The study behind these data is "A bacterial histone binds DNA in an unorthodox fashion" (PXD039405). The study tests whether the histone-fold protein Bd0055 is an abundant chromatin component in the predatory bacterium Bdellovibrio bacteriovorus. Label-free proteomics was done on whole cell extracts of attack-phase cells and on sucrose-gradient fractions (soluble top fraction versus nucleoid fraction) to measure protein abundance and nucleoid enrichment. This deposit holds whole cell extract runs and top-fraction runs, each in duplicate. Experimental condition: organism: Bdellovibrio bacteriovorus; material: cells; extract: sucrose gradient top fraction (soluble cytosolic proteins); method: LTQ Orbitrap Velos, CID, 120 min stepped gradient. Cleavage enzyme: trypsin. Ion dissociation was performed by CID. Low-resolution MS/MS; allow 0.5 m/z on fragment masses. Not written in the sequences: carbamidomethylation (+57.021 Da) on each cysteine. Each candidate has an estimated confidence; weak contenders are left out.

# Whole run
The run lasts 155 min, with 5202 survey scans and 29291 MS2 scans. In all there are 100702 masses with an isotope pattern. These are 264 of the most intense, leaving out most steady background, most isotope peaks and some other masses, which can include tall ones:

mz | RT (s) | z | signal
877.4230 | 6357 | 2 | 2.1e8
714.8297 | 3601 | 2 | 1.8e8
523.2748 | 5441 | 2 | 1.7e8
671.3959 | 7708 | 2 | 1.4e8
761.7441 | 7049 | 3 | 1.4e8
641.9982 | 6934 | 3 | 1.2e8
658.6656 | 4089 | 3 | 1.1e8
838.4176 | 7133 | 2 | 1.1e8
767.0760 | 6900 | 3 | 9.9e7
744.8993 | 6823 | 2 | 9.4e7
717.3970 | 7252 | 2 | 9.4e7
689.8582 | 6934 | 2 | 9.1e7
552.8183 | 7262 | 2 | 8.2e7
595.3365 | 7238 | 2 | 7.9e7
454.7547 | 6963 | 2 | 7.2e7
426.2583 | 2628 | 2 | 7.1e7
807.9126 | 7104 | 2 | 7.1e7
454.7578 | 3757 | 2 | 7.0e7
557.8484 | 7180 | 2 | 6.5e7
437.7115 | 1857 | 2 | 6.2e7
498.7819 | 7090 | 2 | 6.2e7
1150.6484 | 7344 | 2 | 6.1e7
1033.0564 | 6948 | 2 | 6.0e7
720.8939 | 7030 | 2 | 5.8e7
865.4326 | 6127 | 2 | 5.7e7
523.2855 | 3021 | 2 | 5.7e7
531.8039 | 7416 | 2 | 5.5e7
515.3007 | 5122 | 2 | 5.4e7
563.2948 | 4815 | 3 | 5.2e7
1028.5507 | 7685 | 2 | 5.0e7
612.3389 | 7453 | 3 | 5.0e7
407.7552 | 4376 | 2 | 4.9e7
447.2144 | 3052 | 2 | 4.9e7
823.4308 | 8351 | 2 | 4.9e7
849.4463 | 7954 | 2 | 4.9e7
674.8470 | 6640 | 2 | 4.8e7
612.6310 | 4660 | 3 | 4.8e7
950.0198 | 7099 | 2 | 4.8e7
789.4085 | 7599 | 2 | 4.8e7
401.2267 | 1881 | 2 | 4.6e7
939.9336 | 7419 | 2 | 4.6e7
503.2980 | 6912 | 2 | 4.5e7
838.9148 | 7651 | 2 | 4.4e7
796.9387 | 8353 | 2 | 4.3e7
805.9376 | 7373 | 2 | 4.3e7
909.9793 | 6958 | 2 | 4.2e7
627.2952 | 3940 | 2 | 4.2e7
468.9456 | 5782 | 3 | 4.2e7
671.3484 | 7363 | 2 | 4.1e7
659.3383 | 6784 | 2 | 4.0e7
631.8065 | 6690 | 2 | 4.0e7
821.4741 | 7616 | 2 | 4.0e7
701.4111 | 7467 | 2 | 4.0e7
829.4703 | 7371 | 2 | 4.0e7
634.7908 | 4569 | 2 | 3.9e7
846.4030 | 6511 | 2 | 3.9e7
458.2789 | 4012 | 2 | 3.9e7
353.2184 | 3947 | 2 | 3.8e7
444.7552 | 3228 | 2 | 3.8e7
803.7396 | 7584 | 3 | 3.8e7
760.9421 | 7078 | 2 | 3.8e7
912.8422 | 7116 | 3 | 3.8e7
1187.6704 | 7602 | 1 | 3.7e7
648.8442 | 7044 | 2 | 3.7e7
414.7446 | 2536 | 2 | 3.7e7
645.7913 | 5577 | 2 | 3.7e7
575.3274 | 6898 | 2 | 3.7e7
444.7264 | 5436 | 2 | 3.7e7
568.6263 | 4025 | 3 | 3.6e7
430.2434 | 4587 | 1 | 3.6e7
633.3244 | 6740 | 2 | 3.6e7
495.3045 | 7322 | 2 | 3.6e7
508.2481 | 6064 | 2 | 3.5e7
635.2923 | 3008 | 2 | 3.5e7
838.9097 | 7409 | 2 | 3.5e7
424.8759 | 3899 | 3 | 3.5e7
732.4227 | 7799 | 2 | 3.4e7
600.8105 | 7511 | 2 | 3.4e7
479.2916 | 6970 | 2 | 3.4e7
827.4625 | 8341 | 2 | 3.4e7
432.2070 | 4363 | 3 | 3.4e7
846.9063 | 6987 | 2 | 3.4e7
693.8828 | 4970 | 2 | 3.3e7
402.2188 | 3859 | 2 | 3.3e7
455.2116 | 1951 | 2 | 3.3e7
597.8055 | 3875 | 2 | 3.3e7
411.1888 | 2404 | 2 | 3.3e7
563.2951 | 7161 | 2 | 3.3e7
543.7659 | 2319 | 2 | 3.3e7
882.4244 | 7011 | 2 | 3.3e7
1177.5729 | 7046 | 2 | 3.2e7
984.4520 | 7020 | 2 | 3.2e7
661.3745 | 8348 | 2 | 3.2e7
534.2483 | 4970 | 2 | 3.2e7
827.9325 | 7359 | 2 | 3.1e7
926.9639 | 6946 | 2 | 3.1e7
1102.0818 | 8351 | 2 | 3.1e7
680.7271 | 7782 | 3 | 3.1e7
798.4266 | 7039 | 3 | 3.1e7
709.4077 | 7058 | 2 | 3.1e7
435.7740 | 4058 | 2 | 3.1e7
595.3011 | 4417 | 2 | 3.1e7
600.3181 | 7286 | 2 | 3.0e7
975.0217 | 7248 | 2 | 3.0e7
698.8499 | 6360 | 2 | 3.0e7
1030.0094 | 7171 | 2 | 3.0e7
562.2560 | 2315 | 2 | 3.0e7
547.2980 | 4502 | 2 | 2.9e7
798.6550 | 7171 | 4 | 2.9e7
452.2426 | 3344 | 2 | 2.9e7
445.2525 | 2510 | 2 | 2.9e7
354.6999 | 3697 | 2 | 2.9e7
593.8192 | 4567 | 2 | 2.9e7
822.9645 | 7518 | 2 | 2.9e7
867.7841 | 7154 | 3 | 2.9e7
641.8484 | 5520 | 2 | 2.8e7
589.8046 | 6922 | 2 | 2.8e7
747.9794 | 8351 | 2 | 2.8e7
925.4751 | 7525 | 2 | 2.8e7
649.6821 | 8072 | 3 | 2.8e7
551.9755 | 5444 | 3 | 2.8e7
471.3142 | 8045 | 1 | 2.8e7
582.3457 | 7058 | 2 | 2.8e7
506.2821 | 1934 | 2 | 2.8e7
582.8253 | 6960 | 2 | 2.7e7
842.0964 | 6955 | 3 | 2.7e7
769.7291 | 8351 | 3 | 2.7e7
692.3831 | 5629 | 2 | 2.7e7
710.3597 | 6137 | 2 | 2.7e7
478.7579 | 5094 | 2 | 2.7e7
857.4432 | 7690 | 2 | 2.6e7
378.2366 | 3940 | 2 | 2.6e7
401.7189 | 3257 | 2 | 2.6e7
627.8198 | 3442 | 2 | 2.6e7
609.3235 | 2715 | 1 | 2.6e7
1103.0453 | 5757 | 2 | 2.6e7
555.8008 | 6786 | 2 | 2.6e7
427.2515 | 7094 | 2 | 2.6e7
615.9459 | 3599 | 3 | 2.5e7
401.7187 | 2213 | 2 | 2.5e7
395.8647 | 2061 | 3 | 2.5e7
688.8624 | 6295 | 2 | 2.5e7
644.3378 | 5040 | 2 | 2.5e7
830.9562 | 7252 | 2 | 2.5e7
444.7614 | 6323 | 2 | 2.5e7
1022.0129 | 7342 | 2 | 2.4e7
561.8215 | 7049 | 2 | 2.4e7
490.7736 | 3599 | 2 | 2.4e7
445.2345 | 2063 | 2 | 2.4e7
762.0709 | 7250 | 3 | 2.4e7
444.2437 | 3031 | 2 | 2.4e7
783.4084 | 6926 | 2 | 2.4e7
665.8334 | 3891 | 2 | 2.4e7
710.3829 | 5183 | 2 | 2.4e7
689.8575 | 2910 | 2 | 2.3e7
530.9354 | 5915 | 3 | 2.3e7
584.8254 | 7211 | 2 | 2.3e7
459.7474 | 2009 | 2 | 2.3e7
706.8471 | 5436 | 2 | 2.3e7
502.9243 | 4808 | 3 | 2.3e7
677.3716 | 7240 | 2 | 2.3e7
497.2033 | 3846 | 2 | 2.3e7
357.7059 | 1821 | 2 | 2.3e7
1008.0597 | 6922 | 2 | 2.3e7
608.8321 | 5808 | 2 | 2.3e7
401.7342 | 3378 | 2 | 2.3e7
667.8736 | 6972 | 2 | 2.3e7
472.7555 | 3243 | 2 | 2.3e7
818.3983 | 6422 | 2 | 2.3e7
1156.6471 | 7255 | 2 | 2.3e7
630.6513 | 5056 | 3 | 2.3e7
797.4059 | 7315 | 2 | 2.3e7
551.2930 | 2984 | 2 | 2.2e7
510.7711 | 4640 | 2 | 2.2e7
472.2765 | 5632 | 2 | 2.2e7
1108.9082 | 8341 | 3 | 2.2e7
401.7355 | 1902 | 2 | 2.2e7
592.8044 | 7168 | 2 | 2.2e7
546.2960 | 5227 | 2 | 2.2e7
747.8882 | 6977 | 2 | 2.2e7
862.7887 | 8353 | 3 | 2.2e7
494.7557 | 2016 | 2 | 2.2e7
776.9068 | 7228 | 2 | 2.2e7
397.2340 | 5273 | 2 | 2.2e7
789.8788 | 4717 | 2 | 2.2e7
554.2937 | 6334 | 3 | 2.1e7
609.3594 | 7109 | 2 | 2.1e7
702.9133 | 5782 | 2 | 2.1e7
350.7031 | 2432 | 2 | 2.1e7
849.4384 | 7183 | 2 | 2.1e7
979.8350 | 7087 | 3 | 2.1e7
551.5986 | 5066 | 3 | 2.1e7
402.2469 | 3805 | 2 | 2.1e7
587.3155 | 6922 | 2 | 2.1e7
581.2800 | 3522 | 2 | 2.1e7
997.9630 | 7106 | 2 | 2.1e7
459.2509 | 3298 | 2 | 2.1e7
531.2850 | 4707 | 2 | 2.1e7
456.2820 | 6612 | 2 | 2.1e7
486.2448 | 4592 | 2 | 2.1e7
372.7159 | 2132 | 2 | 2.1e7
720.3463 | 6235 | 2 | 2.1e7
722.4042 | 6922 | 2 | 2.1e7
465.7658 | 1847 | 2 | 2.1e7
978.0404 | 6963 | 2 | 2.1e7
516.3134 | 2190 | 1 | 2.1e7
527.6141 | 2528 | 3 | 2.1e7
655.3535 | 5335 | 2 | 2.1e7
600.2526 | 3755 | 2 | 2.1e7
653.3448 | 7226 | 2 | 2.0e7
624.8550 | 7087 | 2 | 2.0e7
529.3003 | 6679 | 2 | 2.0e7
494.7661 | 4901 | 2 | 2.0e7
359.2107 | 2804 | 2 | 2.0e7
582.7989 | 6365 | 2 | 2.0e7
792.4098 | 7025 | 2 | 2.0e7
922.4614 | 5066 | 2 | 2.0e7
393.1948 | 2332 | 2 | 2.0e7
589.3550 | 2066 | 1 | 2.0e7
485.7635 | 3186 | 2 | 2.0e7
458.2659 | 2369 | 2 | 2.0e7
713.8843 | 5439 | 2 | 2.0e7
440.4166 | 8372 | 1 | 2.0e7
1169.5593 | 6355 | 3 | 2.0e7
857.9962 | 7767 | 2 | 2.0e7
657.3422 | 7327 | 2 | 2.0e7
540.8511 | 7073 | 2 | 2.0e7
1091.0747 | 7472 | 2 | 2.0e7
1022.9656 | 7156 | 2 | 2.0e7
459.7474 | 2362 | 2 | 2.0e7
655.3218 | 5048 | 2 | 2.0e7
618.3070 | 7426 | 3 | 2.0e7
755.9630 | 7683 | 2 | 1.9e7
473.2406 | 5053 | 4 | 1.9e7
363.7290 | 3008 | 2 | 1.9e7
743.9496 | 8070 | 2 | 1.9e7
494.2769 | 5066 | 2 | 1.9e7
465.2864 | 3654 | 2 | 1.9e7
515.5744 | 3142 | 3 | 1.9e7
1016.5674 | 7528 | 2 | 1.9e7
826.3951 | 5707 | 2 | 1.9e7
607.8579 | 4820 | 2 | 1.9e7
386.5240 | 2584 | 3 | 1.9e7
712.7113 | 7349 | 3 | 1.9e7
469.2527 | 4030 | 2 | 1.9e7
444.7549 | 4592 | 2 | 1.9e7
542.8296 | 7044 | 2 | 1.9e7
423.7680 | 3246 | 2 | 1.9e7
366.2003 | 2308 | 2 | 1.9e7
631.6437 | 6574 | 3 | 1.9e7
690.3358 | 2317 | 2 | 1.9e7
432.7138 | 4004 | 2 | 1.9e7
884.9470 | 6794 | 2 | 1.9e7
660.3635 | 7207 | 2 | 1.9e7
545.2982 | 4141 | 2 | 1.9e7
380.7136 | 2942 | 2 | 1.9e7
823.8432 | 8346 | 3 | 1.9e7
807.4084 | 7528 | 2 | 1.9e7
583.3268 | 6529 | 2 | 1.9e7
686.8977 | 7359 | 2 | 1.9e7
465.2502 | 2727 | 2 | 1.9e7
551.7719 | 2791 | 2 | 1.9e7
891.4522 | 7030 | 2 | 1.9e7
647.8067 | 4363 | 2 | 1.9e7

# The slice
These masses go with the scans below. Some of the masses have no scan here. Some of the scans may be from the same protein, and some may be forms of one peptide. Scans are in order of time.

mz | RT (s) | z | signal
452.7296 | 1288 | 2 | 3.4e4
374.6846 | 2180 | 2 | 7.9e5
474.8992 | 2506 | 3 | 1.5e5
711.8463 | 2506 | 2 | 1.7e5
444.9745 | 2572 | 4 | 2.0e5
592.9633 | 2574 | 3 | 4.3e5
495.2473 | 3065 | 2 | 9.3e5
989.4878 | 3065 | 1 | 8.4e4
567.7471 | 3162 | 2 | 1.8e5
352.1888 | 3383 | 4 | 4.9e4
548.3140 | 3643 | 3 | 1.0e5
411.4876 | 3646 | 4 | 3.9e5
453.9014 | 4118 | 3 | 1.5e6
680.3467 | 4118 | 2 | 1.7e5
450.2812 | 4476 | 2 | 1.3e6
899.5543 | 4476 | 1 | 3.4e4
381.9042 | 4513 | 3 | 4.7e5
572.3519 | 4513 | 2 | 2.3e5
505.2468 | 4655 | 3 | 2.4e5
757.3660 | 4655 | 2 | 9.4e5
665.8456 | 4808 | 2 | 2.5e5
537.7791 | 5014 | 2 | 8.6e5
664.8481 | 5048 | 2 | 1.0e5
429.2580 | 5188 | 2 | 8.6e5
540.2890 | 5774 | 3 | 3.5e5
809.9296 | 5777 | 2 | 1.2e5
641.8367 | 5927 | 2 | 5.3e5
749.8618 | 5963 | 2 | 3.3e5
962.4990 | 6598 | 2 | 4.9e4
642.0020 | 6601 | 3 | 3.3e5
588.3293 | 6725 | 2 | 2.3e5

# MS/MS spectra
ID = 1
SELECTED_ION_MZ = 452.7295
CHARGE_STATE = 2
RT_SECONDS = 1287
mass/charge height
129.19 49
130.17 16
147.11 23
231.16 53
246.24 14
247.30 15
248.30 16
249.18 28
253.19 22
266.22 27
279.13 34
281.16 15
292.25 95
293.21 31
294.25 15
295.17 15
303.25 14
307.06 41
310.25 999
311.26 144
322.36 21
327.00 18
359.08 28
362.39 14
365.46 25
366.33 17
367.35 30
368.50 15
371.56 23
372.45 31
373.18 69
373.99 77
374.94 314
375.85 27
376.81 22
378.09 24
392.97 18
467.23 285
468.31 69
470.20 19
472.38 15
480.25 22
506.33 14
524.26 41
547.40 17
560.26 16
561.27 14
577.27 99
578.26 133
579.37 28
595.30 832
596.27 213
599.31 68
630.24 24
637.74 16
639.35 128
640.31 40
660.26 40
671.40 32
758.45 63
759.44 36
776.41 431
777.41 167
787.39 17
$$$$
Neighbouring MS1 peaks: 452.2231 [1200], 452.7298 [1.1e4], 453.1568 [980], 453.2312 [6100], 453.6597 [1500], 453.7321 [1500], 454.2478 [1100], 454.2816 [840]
Candidates:
* KHDVDYK, 0.99
From: SohB protein, peptidase U7 family (sohB, Q6ML34)
Fragment annotation: 147.11 [y1] | 310.25 [y2] | 524.26 [y4] | 639.35 [y5] | 776.41 [y6] | 266.22 [b2] | 480.25 [b4] | 595.30 [b5] | 129.19 [y1-H2O] | 292.25 [y2-H2O] | 249.18 [b2-NH3] | 577.27 [b5-H2O] | 578.26 [b5-NH3] | 579.37 [b5-NH3 13C] | 596.27 [b5 13C] | 640.31 [y5 13C] | 777.41 [y6 13C]

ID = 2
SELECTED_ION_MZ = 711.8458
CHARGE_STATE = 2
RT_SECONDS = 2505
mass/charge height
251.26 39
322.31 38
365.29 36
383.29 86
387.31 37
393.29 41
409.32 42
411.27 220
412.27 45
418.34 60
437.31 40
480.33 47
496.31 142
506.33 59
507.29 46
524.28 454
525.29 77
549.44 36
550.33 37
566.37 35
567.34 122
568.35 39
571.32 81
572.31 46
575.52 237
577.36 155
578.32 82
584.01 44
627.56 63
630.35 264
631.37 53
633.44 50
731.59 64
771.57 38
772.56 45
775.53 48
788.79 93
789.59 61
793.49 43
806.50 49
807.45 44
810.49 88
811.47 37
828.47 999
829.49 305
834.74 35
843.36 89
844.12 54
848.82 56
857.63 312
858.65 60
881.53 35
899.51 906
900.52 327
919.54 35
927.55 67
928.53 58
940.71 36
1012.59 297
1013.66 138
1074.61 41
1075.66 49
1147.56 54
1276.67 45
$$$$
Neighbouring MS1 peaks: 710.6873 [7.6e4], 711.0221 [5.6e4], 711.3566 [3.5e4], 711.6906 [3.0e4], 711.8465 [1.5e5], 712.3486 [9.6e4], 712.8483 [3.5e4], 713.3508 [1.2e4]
Candidates:
* DSAHLAPTPQEEK, 0.99
From: DUF3750 domain-containing protein (Bd0758, Q6MPT3)
Fragment annotation: 630.35 [y5] | 828.47 [y7] | 899.51 [y8] | 1012.59 [y9] | 575.52 [y10++] | 411.27 [b4] | 524.28 [b5] | 793.49 [b8] | 1147.56 [b11] | 1276.67 [b12] | 387.31 [y3-H2O] | 810.49 [y7-H2O] | 881.53 [y8-H2O] | 393.29 [b4-H2O] | 506.33 [b5-H2O] | 577.36 [b6-H2O] | 775.53 [b8-H2O] | 383.29 [a4] | 496.31 [a5] | 567.34 [a6] | 412.27 [b4 13C] | 525.29 [b5 13C] | 631.37 [y5 13C] | 829.49 [y7 13C] | 900.52 [y8 13C] | 1013.66 [y9 13C]

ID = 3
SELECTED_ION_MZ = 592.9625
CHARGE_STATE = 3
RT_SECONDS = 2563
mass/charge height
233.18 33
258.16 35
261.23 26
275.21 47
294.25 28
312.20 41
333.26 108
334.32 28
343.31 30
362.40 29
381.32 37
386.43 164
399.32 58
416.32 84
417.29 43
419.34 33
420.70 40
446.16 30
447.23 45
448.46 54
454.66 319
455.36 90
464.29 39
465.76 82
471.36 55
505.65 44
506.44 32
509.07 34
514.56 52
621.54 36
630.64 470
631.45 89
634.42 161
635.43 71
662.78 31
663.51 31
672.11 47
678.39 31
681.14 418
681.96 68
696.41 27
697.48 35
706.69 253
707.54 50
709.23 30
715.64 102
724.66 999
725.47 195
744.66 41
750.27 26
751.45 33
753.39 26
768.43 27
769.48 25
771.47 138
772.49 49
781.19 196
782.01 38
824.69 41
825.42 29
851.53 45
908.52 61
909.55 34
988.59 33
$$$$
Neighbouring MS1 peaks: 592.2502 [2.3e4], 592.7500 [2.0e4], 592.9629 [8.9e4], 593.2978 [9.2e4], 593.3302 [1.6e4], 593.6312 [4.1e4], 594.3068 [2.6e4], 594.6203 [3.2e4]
Candidates:
* ESISTTIHHHYQAPR, 0.99
From: PorV/PorQ family protein (Bd3145, Q6MIL0)
Fragment annotation: 343.31 [y3] | 471.36 [y4] | 634.42 [y5] | 771.47 [y6] | 386.43 [y6++] | 908.52 [y7] | 630.64 [y10++] | 681.14 [y11++] | 724.66 [y12++] | 781.19 [y13++] | 824.69 [y14++] | 715.64 [y12-H2O++] | 312.20 [b3-H2O] | 454.66 [y7++ or y11+++] | 635.43 [y5 13C] | 772.49 [y6 13C] | 909.55 [y7 13C]

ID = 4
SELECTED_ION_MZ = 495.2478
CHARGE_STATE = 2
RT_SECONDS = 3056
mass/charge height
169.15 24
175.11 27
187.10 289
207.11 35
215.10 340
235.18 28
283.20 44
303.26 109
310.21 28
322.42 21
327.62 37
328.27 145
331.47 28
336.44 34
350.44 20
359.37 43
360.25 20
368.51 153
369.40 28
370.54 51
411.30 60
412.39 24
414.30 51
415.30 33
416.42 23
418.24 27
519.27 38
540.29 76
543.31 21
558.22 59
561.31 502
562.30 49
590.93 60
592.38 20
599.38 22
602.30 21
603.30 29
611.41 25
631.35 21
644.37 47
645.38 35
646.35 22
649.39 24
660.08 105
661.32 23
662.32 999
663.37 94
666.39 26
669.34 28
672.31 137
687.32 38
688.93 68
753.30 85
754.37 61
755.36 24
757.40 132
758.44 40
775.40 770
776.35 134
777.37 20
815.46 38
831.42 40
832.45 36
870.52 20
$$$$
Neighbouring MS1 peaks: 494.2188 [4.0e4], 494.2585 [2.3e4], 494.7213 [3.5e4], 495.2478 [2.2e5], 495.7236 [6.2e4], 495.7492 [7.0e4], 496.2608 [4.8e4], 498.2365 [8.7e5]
Candidates:
* DVLTEEQR, 0.99
From: Putative periplasmic protein cpxP (Bd0880, Q6MPH4)
Fragment annotation: 175.11 [y1] | 303.26 [y2] | 561.31 [y4] | 662.32 [y5] | 775.40 [y6] | 215.10 [b2] | 328.27 [b3] | 558.22 [b5] | 687.32 [b6] | 815.46 [b7] | 414.30 [y3-H2O] | 543.31 [y4-H2O] | 644.37 [y5-H2O] | 757.40 [y6-H2O] | 310.21 [b3-H2O] | 411.30 [b4-H2O] | 540.29 [b5-H2O] | 669.34 [b6-H2O] | 187.10 [a2] | 562.30 [y4 13C] | 663.37 [y5 13C] | 776.35 [y6 13C]

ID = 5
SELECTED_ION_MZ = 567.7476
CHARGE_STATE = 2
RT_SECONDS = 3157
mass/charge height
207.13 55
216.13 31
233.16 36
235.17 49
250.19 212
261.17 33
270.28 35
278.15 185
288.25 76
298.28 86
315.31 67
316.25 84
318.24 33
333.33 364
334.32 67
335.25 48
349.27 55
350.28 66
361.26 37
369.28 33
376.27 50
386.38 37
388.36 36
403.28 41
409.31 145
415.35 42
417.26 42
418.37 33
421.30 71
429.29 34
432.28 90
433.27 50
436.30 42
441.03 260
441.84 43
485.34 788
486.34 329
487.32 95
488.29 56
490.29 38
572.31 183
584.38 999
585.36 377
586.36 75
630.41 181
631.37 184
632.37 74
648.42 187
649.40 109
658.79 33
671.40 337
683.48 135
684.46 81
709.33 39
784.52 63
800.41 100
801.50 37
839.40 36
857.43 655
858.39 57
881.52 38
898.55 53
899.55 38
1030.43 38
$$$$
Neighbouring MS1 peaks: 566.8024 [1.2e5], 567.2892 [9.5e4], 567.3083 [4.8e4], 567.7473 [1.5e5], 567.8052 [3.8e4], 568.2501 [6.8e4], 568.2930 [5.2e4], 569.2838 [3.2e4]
Candidates:
* NYGEVYSM[+15.9949]R, 0.99
From: PorV/PorQ family protein (Bd3145, Q6MIL0)
Fragment annotation: 409.31 [y3] | 572.31 [y4] | 671.40 [y5] | 800.41 [y6] | 857.43 [y7] | 429.29 [y7++] | 278.15 [b2] | 839.40 [y7-H2O] | 261.17 [b2-NH3] | 318.24 [b3-NH3] | 709.33 [b6-NH3] | 250.19 [a2] | 801.50 [y6 13C] | 858.39 [y7 13C]

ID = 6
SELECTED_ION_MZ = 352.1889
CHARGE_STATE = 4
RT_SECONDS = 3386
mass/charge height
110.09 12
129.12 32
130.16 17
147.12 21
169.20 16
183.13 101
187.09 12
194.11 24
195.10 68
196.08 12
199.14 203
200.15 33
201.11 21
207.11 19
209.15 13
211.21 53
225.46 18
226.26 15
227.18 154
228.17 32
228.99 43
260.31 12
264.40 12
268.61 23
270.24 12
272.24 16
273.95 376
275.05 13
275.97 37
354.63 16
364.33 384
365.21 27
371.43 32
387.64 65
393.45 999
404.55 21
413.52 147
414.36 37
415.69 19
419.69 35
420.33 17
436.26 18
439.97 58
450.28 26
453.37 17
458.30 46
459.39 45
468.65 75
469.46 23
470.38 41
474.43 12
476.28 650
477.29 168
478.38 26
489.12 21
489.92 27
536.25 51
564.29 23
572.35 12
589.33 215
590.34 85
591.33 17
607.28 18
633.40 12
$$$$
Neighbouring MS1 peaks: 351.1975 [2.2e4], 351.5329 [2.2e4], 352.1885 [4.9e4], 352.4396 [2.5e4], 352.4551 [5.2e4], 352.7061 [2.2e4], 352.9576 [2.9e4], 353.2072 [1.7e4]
Candidates: unidentified

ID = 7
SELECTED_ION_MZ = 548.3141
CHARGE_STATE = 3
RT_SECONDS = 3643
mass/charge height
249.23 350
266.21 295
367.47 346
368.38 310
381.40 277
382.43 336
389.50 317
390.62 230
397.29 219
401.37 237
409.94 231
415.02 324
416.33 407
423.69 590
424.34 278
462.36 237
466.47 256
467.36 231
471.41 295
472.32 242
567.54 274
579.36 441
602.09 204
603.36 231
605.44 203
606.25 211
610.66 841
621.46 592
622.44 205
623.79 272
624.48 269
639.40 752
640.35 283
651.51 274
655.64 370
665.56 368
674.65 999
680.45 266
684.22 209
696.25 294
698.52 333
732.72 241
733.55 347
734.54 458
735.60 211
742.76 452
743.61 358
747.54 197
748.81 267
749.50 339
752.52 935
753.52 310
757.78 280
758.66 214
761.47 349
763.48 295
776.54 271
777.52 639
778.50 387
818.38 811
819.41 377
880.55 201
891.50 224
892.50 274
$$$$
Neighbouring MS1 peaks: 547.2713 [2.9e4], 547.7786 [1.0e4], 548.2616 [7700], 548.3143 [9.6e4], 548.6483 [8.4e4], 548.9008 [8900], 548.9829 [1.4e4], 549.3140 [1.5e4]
Candidates:
* ASHKPEIQIELLHK, 0.99
From: SohB protein, peptidase U7 family (sohB, Q6ML34)
Fragment annotation: 397.29 [y3] | 639.40 [y5] | 752.52 [y6] | 880.55 [y7] | 610.66 [y10++] | 674.65 [y11++] | 742.76 [y12++] | 424.34 [b4] | 763.48 [b7] | 382.43 [b7++] | 891.50 [b8] | 567.54 [b10++] | 623.79 [b11++] | 680.45 [b12++] | 748.81 [b13++] | 266.21 [y2-H2O] | 640.35 [y5 13C] | 753.52 [y6 13C]

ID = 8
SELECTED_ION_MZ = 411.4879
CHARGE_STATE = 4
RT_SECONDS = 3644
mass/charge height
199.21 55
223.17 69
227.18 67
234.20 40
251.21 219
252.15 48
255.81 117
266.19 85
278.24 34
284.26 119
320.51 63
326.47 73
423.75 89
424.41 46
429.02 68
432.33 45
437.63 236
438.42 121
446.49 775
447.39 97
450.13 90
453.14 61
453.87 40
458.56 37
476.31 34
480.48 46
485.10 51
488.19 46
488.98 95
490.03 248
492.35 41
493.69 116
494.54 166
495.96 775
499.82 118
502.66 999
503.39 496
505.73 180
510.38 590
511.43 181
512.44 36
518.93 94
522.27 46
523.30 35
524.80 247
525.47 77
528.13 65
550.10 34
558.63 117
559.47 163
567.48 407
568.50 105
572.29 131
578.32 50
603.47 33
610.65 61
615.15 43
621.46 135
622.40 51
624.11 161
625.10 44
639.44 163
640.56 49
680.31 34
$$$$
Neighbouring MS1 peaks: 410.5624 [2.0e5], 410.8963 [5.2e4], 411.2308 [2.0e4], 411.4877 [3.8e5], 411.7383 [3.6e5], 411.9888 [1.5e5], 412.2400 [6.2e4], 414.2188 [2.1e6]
The same neutral mass as scan 7, in a different charge state and at about the same time. Recurring here: that scan's b4, b10++, b11++ and y5.
Candidates:
* ASHKPEIQIELLHK, 0.99
From: SohB protein, peptidase U7 family (sohB, Q6ML34)
Fragment annotation: 284.26 [y2] | 510.38 [y4] | 639.44 [y5] | 450.13 [y11+++] | 495.96 [y12+++] | 524.80 [y13+++] | 424.41 [b4] | 446.49 [b8++] | 502.66 [b9++] | 567.48 [b10++] | 624.11 [b11++] | 499.82 [b13+++] | 266.19 [y2-H2O] | 621.46 [y5-H2O] | 511.43 [y4 13C] | 640.56 [y5 13C]

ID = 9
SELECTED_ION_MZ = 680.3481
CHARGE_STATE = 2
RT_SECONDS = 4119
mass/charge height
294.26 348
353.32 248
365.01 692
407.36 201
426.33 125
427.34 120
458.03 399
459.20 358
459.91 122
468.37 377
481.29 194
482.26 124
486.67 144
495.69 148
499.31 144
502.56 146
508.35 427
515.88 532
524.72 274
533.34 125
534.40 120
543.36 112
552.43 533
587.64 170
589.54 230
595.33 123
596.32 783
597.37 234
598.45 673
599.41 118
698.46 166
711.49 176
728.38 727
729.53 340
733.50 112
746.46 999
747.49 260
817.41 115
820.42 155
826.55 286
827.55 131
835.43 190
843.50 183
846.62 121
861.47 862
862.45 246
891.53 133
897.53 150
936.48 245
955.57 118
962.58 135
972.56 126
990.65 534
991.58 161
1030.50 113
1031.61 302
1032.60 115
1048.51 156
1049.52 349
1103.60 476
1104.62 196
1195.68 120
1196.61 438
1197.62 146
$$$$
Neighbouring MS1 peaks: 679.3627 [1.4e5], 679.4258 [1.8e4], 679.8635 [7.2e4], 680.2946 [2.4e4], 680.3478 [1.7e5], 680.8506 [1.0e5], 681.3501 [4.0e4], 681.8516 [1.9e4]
Candidates:
* QQLEDTHTLFK, 0.99
From: SohB protein, peptidase U7 family (sohB, Q6ML34)
Fragment annotation: 294.26 [y2] | 407.36 [y3] | 508.35 [y4] | 746.46 [y6] | 861.47 [y7] | 990.65 [y8] | 1103.60 [y9] | 552.43 [y9++] | 499.31 [b4] | 843.50 [y7-H2O] | 972.56 [y8-H2O] | 481.29 [b4-H2O] | 596.32 [b5-H2O] | 835.43 [b7-NH3] | 936.48 [b8-NH3] | 1048.51 [b9-H2O] | 1049.52 [b9-NH3] | 1195.68 [b10-H2O] | 1196.61 [b10-NH3] | 597.37 [b5-H2O 13C] | 747.49 [y6 13C] | 862.45 [y7 13C] | 991.58 [y8 13C] | 1104.62 [y9 13C] | 1197.62 [b10-NH3 13C]

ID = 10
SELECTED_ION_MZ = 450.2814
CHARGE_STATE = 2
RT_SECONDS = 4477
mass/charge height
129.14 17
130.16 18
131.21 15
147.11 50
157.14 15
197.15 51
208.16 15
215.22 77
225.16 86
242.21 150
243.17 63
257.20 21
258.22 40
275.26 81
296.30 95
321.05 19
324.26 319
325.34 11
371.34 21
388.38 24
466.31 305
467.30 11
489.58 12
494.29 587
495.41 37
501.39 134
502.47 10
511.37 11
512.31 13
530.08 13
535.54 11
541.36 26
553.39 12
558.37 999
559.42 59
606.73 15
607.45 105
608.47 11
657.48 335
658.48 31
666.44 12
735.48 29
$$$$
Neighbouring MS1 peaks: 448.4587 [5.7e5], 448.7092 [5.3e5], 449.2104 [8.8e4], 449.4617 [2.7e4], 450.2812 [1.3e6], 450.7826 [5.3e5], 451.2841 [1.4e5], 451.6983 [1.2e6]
Candidates:
* EIVGIIQK, 0.99
From: Uncharacterized protein (Bd1924, Q6MLT1)
Fragment annotation: 147.11 [y1] | 275.26 [y2] | 388.38 [y3] | 501.39 [y4] | 558.37 [y5] | 657.48 [y6] | 243.17 [b2] | 512.31 [b5] | 257.20 [y2-H2O] | 258.22 [y2-NH3] | 541.36 [y5-NH3] | 225.16 [b2-H2O] | 324.26 [b3-H2O] | 494.29 [b5-H2O] | 607.45 [b6-H2O] | 735.48 [b7-H2O] | 215.22 [a2] | 495.41 [b5-H2O 13C] | 502.47 [y4 13C] | 559.42 [y5 13C] | 608.47 [b6-H2O 13C] | 658.48 [y6 13C]

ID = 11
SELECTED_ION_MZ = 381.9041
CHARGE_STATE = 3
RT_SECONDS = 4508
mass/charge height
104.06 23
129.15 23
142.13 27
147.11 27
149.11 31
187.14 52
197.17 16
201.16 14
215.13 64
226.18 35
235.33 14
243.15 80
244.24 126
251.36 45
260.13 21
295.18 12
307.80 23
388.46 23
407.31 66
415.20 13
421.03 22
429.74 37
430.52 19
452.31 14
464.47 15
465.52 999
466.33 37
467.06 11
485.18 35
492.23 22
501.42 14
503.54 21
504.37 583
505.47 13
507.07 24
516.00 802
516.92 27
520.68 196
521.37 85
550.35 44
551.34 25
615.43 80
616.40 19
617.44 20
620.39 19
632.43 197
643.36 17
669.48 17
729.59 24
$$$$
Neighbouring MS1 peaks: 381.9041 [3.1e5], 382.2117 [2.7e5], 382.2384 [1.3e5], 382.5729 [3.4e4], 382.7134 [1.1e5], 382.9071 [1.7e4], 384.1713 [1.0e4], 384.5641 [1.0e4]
Candidates:
* ITAEIDIIKK, 0.99
From: Uncharacterized protein (Bd1924, Q6MLT1)
Fragment annotation: 147.11 [y1] | 388.46 [y3] | 251.36 [y4++] | 729.59 [y6] | 244.24 [y6+++] | 429.74 [y7++] | 465.52 [y8++] | 516.00 [y9++] | 215.13 [b2] | 643.36 [b6] | 187.14 [a2]

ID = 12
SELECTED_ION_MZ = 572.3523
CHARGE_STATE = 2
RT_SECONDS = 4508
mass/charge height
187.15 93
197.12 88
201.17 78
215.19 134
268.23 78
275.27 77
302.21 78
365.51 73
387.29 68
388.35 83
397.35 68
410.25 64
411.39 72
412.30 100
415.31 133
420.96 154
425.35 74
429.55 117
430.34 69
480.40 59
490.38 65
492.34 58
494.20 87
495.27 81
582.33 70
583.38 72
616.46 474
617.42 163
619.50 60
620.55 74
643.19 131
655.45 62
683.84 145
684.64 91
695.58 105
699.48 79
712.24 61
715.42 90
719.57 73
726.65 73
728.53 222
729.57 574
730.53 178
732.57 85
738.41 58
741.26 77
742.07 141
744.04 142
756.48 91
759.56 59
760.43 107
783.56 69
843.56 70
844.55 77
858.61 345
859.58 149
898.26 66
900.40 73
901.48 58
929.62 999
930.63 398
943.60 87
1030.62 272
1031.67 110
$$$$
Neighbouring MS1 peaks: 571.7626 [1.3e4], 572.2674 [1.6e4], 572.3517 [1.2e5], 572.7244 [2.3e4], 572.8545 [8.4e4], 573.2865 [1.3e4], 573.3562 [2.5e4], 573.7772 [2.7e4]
The same neutral mass as scan 11, in a different charge state and at about the same time. The peaks in common include that scan's b2, y3 and y6.
Candidates:
* ITAEIDIIKK, 0.99
From: Uncharacterized protein (Bd1924, Q6MLT1)
Fragment annotation: 275.27 [y2] | 388.35 [y3] | 616.46 [y5] | 729.57 [y6] | 858.61 [y7] | 929.62 [y8] | 1030.62 [y9] | 215.19 [b2] | 415.31 [b4] | 756.48 [b7] | 420.96 [y7-H2O++] | 197.12 [b2-H2O] | 268.23 [b3-H2O] | 397.35 [b4-H2O] | 738.41 [b7-H2O] | 187.15 [a2] | 387.29 [a4] | 617.42 [y5 13C] | 730.53 [y6 13C] | 859.58 [y7 13C] | 930.63 [y8 13C] | 1031.67 [y9 13C]

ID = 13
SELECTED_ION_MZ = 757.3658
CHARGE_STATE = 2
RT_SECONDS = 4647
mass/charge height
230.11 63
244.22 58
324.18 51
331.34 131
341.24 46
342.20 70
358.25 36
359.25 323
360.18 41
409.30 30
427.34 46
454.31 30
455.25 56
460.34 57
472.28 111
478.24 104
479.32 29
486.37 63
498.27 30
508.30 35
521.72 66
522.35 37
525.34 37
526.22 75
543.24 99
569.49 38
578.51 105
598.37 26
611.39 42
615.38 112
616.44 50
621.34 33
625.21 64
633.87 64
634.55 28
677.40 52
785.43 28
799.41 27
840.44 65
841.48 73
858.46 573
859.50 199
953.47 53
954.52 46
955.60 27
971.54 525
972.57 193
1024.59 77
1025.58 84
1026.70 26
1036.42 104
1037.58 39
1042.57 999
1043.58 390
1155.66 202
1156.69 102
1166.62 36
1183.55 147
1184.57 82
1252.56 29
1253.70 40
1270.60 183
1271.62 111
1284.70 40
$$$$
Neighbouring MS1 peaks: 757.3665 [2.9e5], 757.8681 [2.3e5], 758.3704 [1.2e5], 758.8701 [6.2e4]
Candidates:
* NDEIALENHFSPK, 0.99
From: Putative periplasmic protein cpxP (Bd0880, Q6MPH4)
Fragment annotation: 244.22 [y2] | 331.34 [y3] | 478.24 [y4] | 615.38 [y5] | 858.46 [y7] | 971.54 [y8] | 486.37 [y8++] | 1042.57 [y9] | 1155.66 [y10] | 578.51 [y10++] | 1284.70 [y11] | 230.11 [b2] | 359.25 [b3] | 472.28 [b4] | 543.24 [b5] | 785.43 [b7] | 1036.42 [b9] | 1183.55 [b10] | 1270.60 [b11] | 460.34 [y4-H2O] | 598.37 [y5-NH3] | 840.44 [y7-H2O] | 841.48 [y7-NH3] | 953.47 [y8-H2O] | 1024.59 [y9-H2O] | 1025.58 [y9-NH3] | 341.24 [b3-H2O] | 342.20 [b3-NH3] | 454.31 [b4-H2O] | 455.25 [b4-NH3] | 525.34 [b5-H2O] | 526.22 [b5-NH3] | 1166.62 [b10-NH3] | 1252.56 [b11-H2O] | 360.18 [b3 13C] | 479.32 [y4 13C] | 616.44 [y5 13C] | 859.50 [y7 13C] | 972.57 [y8 13C] | 1026.70 [y9-NH3 13C] | 1037.58 [b9 13C] | 1043.58 [y9 13C] | 1156.69 [y10 13C] | 1184.57 [b10 13C] | 1271.62 [b11 13C]

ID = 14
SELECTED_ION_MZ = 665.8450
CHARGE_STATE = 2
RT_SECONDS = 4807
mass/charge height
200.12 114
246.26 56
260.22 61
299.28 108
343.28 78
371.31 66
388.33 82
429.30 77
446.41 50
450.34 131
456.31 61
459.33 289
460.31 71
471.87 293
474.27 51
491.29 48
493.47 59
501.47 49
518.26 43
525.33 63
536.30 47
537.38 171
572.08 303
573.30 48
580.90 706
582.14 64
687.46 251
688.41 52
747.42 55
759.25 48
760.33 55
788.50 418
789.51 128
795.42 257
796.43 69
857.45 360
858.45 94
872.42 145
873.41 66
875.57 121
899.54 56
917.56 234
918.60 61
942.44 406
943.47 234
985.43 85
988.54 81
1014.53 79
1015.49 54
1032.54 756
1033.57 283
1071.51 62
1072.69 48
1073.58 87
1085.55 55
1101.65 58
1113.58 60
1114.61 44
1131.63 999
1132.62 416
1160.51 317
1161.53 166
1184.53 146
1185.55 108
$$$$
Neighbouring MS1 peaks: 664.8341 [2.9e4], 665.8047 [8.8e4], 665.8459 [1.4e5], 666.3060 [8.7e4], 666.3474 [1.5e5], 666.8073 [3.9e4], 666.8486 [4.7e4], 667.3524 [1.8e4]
Candidates:
* AQVDETDIAQIK, 0.99
From: Probable macrolide-specific efflux protein (Bd0708, Q6MPY0)
Fragment annotation: 260.22 [y2] | 388.33 [y3] | 459.33 [y4] | 687.46 [y6] | 788.50 [y7] | 917.56 [y8] | 1032.54 [y9] | 1131.63 [y10] | 200.12 [b2] | 299.28 [b3] | 759.25 [b7] | 872.42 [b8] | 1071.51 [b10] | 1184.53 [b11] | 371.31 [y3-NH3] | 899.54 [y8-H2O] | 450.34 [y8-H2O++] | 1014.53 [y9-H2O] | 1113.58 [y10-H2O] | 525.33 [b5-H2O] | 460.31 [y4 13C] | 688.41 [y6 13C] | 789.51 [y7 13C] | 873.41 [b8 13C] | 918.60 [y8 13C] | 1033.57 [y9 13C] | 1072.69 [b10 13C] | 1132.62 [y10 13C] | 1185.55 [b11 13C]

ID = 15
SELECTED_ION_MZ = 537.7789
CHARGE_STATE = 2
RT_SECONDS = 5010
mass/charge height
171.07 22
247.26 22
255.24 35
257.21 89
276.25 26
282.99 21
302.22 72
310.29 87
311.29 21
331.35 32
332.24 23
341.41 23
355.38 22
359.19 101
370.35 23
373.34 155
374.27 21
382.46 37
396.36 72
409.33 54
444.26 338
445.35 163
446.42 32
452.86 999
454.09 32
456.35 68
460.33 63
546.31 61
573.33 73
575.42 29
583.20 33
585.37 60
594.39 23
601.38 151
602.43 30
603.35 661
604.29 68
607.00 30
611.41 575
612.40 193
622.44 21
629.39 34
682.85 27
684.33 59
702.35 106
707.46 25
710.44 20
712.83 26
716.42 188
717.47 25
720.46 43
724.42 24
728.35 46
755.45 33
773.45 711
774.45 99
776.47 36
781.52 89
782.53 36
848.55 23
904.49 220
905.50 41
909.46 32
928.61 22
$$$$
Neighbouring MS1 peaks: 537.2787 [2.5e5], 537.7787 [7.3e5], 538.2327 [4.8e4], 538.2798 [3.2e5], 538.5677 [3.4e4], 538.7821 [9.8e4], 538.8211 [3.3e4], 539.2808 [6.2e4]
Candidates: no reliable match

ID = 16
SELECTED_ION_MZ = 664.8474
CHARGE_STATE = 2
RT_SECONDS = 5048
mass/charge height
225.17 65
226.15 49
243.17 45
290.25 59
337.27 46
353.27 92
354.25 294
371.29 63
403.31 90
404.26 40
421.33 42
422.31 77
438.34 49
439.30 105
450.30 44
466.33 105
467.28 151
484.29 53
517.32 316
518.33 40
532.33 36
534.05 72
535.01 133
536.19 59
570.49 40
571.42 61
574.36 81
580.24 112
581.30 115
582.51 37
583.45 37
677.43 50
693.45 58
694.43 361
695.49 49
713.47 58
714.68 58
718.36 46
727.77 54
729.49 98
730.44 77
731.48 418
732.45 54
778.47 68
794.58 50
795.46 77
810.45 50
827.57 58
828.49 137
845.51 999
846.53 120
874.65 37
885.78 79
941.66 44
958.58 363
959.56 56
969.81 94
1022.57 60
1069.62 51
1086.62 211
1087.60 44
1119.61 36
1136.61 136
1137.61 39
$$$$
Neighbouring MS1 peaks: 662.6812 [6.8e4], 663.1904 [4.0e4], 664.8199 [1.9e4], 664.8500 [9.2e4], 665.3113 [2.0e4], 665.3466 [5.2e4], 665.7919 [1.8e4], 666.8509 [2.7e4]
Candidates:
* QNQINLTNLDR, 0.98
From: SM-20-related protein (Bd2541, Q6MK70)
Fragment annotation: 290.25 [y2] | 403.31 [y3] | 517.32 [y4] | 731.48 [y6] | 845.51 [y7] | 958.58 [y8] | 1086.62 [y9] | 243.17 [b2] | 371.29 [b3] | 484.29 [b4] | 713.47 [y6-H2O] | 827.57 [y7-H2O] | 828.49 [y7-NH3] | 1069.62 [y9-NH3] | 535.01 [y9-H2O++] | 225.17 [b2-H2O] | 353.27 [b3-H2O] | 354.25 [b3-NH3] | 466.33 [b4-H2O] | 467.28 [b4-NH3] | 580.24 [b5-H2O] | 581.30 [b5-NH3] | 693.45 [b6-H2O] | 694.43 [b6-NH3] | 795.46 [b7-NH3] | 1022.57 [b9-NH3] | 1136.61 [b10-H2O] | 518.33 [y4 13C] | 695.49 [b6-NH3 13C] | 732.45 [y6 13C] | 846.53 [y7 13C] | 959.56 [y8 13C] | 1087.60 [y9 13C]

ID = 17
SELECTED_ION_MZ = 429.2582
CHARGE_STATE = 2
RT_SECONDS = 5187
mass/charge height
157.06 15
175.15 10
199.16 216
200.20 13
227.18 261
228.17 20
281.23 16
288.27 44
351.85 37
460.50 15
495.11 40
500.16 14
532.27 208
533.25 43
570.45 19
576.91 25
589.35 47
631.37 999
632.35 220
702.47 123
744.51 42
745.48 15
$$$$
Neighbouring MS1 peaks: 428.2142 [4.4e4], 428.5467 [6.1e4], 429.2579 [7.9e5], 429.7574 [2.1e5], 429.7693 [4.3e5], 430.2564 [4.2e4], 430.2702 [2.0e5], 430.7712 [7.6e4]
Candidates:
* LLVDEIR, 0.99
From: SohB protein, peptidase U7 family (sohB, Q6ML34)
Fragment annotation: 175.15 [y1] | 288.27 [y2] | 532.27 [y4] | 631.37 [y5] | 744.51 [y6] | 227.18 [b2] | 199.16 [a2] | 533.25 [y4 13C] | 632.35 [y5 13C] | 745.48 [y6 13C]

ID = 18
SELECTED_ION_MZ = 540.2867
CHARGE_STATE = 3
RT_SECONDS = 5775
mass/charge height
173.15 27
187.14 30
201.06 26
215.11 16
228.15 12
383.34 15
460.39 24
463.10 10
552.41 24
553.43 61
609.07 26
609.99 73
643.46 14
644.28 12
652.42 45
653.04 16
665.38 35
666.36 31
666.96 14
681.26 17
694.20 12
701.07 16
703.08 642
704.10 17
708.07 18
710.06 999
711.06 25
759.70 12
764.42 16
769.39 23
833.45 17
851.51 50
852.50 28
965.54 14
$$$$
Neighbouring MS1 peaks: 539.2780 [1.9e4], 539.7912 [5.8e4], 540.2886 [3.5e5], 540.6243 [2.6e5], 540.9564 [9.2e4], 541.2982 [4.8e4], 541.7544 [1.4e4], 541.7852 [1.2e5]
Candidates:
* TVSLLGEITDKGEEK, 0.90
From: SohB protein, peptidase U7 family (sohB, Q6ML34)
Fragment annotation: 460.39 [y8++] | 609.99 [y11++] | 710.06 [y13++] | 201.06 [b2] | 173.15 [a2]

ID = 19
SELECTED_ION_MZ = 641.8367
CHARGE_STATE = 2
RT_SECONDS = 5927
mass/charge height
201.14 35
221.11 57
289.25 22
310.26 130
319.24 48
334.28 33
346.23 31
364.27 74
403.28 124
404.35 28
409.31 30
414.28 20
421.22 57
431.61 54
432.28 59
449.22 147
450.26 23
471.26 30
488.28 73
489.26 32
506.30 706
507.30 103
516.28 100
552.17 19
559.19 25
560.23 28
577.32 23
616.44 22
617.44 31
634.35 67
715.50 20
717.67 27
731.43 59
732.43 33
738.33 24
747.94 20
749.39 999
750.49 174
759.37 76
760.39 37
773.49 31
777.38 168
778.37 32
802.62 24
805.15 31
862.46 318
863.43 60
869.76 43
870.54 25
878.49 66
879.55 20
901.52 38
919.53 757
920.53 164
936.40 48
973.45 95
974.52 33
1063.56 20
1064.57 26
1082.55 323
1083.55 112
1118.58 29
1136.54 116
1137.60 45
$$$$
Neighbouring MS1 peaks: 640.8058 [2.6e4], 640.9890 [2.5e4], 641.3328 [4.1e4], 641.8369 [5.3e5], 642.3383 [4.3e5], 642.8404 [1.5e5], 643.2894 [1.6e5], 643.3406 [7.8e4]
Candidates:
* SLYGLDQPVYK, 0.99
From: Dipeptide transport system permease protein DppB (appB, Q6ML30)
Fragment annotation: 310.26 [y2] | 409.31 [y3] | 506.30 [y4] | 634.35 [y5] | 749.39 [y6] | 862.46 [y7] | 919.53 [y8] | 1082.55 [y9] | 201.14 [b2] | 364.27 [b3] | 421.22 [b4] | 777.38 [b7] | 973.45 [b9] | 1136.54 [b10] | 488.28 [y4-H2O] | 731.43 [y6-H2O] | 901.52 [y8-H2O] | 1064.57 [y9-H2O] | 346.23 [b3-H2O] | 403.28 [b4-H2O] | 516.28 [b5-H2O] | 759.37 [b7-H2O] | 1118.58 [b10-H2O] | 404.35 [b4-H2O 13C] | 507.30 [y4 13C] | 750.49 [y6 13C] | 778.37 [b7 13C] | 863.43 [y7 13C] | 920.53 [y8 13C] | 974.52 [b9 13C] | 1083.55 [y9 13C] | 1137.60 [b10 13C]

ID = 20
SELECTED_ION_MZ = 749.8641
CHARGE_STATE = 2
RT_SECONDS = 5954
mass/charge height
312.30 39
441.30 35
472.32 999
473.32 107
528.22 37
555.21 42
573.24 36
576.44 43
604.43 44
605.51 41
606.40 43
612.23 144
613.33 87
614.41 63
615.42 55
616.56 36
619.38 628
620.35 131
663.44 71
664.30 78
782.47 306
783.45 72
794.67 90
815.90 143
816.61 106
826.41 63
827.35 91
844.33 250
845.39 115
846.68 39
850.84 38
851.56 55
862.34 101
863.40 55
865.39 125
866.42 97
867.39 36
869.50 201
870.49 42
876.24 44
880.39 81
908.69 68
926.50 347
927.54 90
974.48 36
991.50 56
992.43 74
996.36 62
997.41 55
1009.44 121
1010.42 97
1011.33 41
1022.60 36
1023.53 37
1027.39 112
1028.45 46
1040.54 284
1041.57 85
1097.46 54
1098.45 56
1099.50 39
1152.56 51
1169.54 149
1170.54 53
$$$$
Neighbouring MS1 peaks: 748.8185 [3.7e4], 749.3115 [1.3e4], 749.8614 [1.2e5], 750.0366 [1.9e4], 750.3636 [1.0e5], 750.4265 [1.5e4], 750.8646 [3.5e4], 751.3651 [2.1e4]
Candidates: no reliable match

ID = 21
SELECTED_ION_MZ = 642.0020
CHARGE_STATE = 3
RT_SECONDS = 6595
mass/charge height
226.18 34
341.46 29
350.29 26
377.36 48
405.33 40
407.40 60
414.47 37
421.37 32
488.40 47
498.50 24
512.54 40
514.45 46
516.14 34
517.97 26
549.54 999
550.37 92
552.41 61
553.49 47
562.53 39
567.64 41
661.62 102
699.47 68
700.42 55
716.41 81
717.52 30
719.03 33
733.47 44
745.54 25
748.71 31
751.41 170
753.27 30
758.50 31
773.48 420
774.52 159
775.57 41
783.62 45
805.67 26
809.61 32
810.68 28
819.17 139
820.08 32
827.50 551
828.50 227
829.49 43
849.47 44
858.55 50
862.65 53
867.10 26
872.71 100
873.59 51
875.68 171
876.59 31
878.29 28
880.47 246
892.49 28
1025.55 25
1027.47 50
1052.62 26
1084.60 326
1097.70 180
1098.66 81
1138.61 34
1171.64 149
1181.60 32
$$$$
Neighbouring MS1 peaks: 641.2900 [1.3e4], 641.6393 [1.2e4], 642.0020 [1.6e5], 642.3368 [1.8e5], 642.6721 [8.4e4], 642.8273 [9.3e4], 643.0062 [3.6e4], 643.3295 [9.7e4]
Candidates:
* HALETFQPQVGLDEALR, 0.99
From: Quinolinate synthase (nadA, Q6MH28)
Fragment annotation: 488.40 [y4] | 716.41 [y6] | 773.48 [y7] | 872.71 [y8] | 1097.70 [y10] | 549.54 [y10++] | 858.55 [y15++] | 226.18 [b4++] | 552.41 [b5] | 827.50 [b7] | 1052.62 [b9] | 661.62 [b12++] | 719.03 [b13++] | 783.62 [b14++] | 819.17 [b15++] | 875.68 [b16++] | 717.52 [y6 13C] | 774.52 [y7 13C] | 828.50 [b7 13C] | 873.59 [y8 13C] | 1098.66 [y10 13C]

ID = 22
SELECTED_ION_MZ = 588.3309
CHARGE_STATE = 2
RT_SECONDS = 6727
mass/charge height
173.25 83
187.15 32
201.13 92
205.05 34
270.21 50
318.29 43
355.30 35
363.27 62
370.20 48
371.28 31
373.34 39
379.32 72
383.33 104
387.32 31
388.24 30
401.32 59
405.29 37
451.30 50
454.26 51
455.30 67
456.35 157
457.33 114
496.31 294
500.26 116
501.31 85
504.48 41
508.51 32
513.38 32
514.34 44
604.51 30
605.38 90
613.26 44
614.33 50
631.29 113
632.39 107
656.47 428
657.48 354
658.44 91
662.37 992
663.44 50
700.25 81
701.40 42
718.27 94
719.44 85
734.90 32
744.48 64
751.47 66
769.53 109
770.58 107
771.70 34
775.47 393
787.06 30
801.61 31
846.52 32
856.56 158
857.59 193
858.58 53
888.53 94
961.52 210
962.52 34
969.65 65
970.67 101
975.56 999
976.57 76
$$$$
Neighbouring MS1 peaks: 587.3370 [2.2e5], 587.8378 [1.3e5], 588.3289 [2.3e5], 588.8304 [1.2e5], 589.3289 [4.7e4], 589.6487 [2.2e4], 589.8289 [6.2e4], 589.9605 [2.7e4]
Candidates:
* TVSLLGEITDK, 0.99
From: SohB protein, peptidase U7 family (sohB, Q6ML34)
Fragment annotation: 363.27 [y3] | 605.38 [y5] | 662.37 [y6] | 775.47 [y7] | 888.53 [y8] | 975.56 [y9] | 201.13 [b2] | 401.32 [b4] | 514.34 [b5] | 270.21 [b3-H2O] | 383.33 [b4-H2O] | 496.31 [b5-H2O] | 173.25 [a2] | 373.34 [a4] | 663.44 [y6 13C] | 976.57 [y9 13C]

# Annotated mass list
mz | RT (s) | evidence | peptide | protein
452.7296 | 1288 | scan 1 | KHDVDYK | sohB
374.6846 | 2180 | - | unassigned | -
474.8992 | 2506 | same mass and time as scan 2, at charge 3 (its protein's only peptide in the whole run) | DSAHLAPTPQEEK | DUF3750 domain-containing protein (Q6MPT3) (rests on one peptide)
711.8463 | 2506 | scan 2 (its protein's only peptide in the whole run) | DSAHLAPTPQEEK | DUF3750 domain-containing protein (Q6MPT3) (rests on one peptide)
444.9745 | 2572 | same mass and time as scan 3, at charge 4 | ESISTTIHHHYQAPR | PorV/PorQ family protein (Q6MIL0)
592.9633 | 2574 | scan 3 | ESISTTIHHHYQAPR | PorV/PorQ family protein (Q6MIL0)
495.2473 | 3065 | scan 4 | DVLTEEQR | Putative periplasmic protein cpxP (Q6MPH4)
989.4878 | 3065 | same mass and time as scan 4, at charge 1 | DVLTEEQR | Putative periplasmic protein cpxP (Q6MPH4)
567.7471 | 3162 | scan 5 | NYGEVYSM[+15.9949]R | PorV/PorQ family protein (Q6MIL0)
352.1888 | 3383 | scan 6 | unassigned | -
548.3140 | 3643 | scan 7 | ASHKPEIQIELLHK | sohB
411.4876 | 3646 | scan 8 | ASHKPEIQIELLHK | sohB
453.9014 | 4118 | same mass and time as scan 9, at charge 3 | QQLEDTHTLFK | sohB
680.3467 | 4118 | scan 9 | QQLEDTHTLFK | sohB
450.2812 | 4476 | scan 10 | EIVGIIQK | Uncharacterized protein (Q6MLT1)
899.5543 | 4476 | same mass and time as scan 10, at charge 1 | EIVGIIQK | Uncharacterized protein (Q6MLT1)
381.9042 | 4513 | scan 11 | ITAEIDIIKK | Uncharacterized protein (Q6MLT1)
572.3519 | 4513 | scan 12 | ITAEIDIIKK | Uncharacterized protein (Q6MLT1)
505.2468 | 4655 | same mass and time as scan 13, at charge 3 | NDEIALENHFSPK | Putative periplasmic protein cpxP (Q6MPH4)
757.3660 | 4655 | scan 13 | NDEIALENHFSPK | Putative periplasmic protein cpxP (Q6MPH4)
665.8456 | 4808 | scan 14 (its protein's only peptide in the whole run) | AQVDETDIAQIK | Probable macrolide-specific efflux protein (Q6MPY0) (rests on one peptide)
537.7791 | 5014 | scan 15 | unassigned | -
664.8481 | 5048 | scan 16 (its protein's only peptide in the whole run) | QNQINLTNLDR | SM-20-related protein (Q6MK70) (rests on one peptide)
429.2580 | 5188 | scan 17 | LLVDEIR | sohB
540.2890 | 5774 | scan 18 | TVSLLGEITDKGEEK | sohB
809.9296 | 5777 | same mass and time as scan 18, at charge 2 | TVSLLGEITDKGEEK | sohB
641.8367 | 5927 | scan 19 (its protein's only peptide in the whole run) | SLYGLDQPVYK | appB (rests on one peptide)
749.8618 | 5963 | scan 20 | unassigned | -
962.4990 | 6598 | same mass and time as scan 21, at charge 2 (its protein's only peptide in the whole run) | HALETFQPQVGLDEALR | nadA (rests on one peptide)
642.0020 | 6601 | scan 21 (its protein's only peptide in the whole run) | HALETFQPQVGLDEALR | nadA (rests on one peptide)
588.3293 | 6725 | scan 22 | TVSLLGEITDK | sohB

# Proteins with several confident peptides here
- Scans 1, 7, 8, 9, 17, 18 and 22: 6 peptides of SohB protein, peptidase U7 family (sohB, Q6ML34). These scans cover residues 35-48, 205-211, 221-235, 238-248 and 278-284 of its 339 residues.
- Scans 3 and 5: 2 peptides of PorV/PorQ family protein (Bd3145, Q6MIL0). These scans cover residues 24-38 and 114-122 of its 393 residues.
- Scans 4 and 13: 2 peptides of Putative periplasmic protein cpxP (Bd0880, Q6MPH4). These scans cover residues 32-44 and 124-131 of its 144 residues.
- Scans 10, 11 and 12: 2 peptides of Uncharacterized protein (Bd1924, Q6MLT1). These scans cover residues 78-85 and 103-112 of its 125 residues.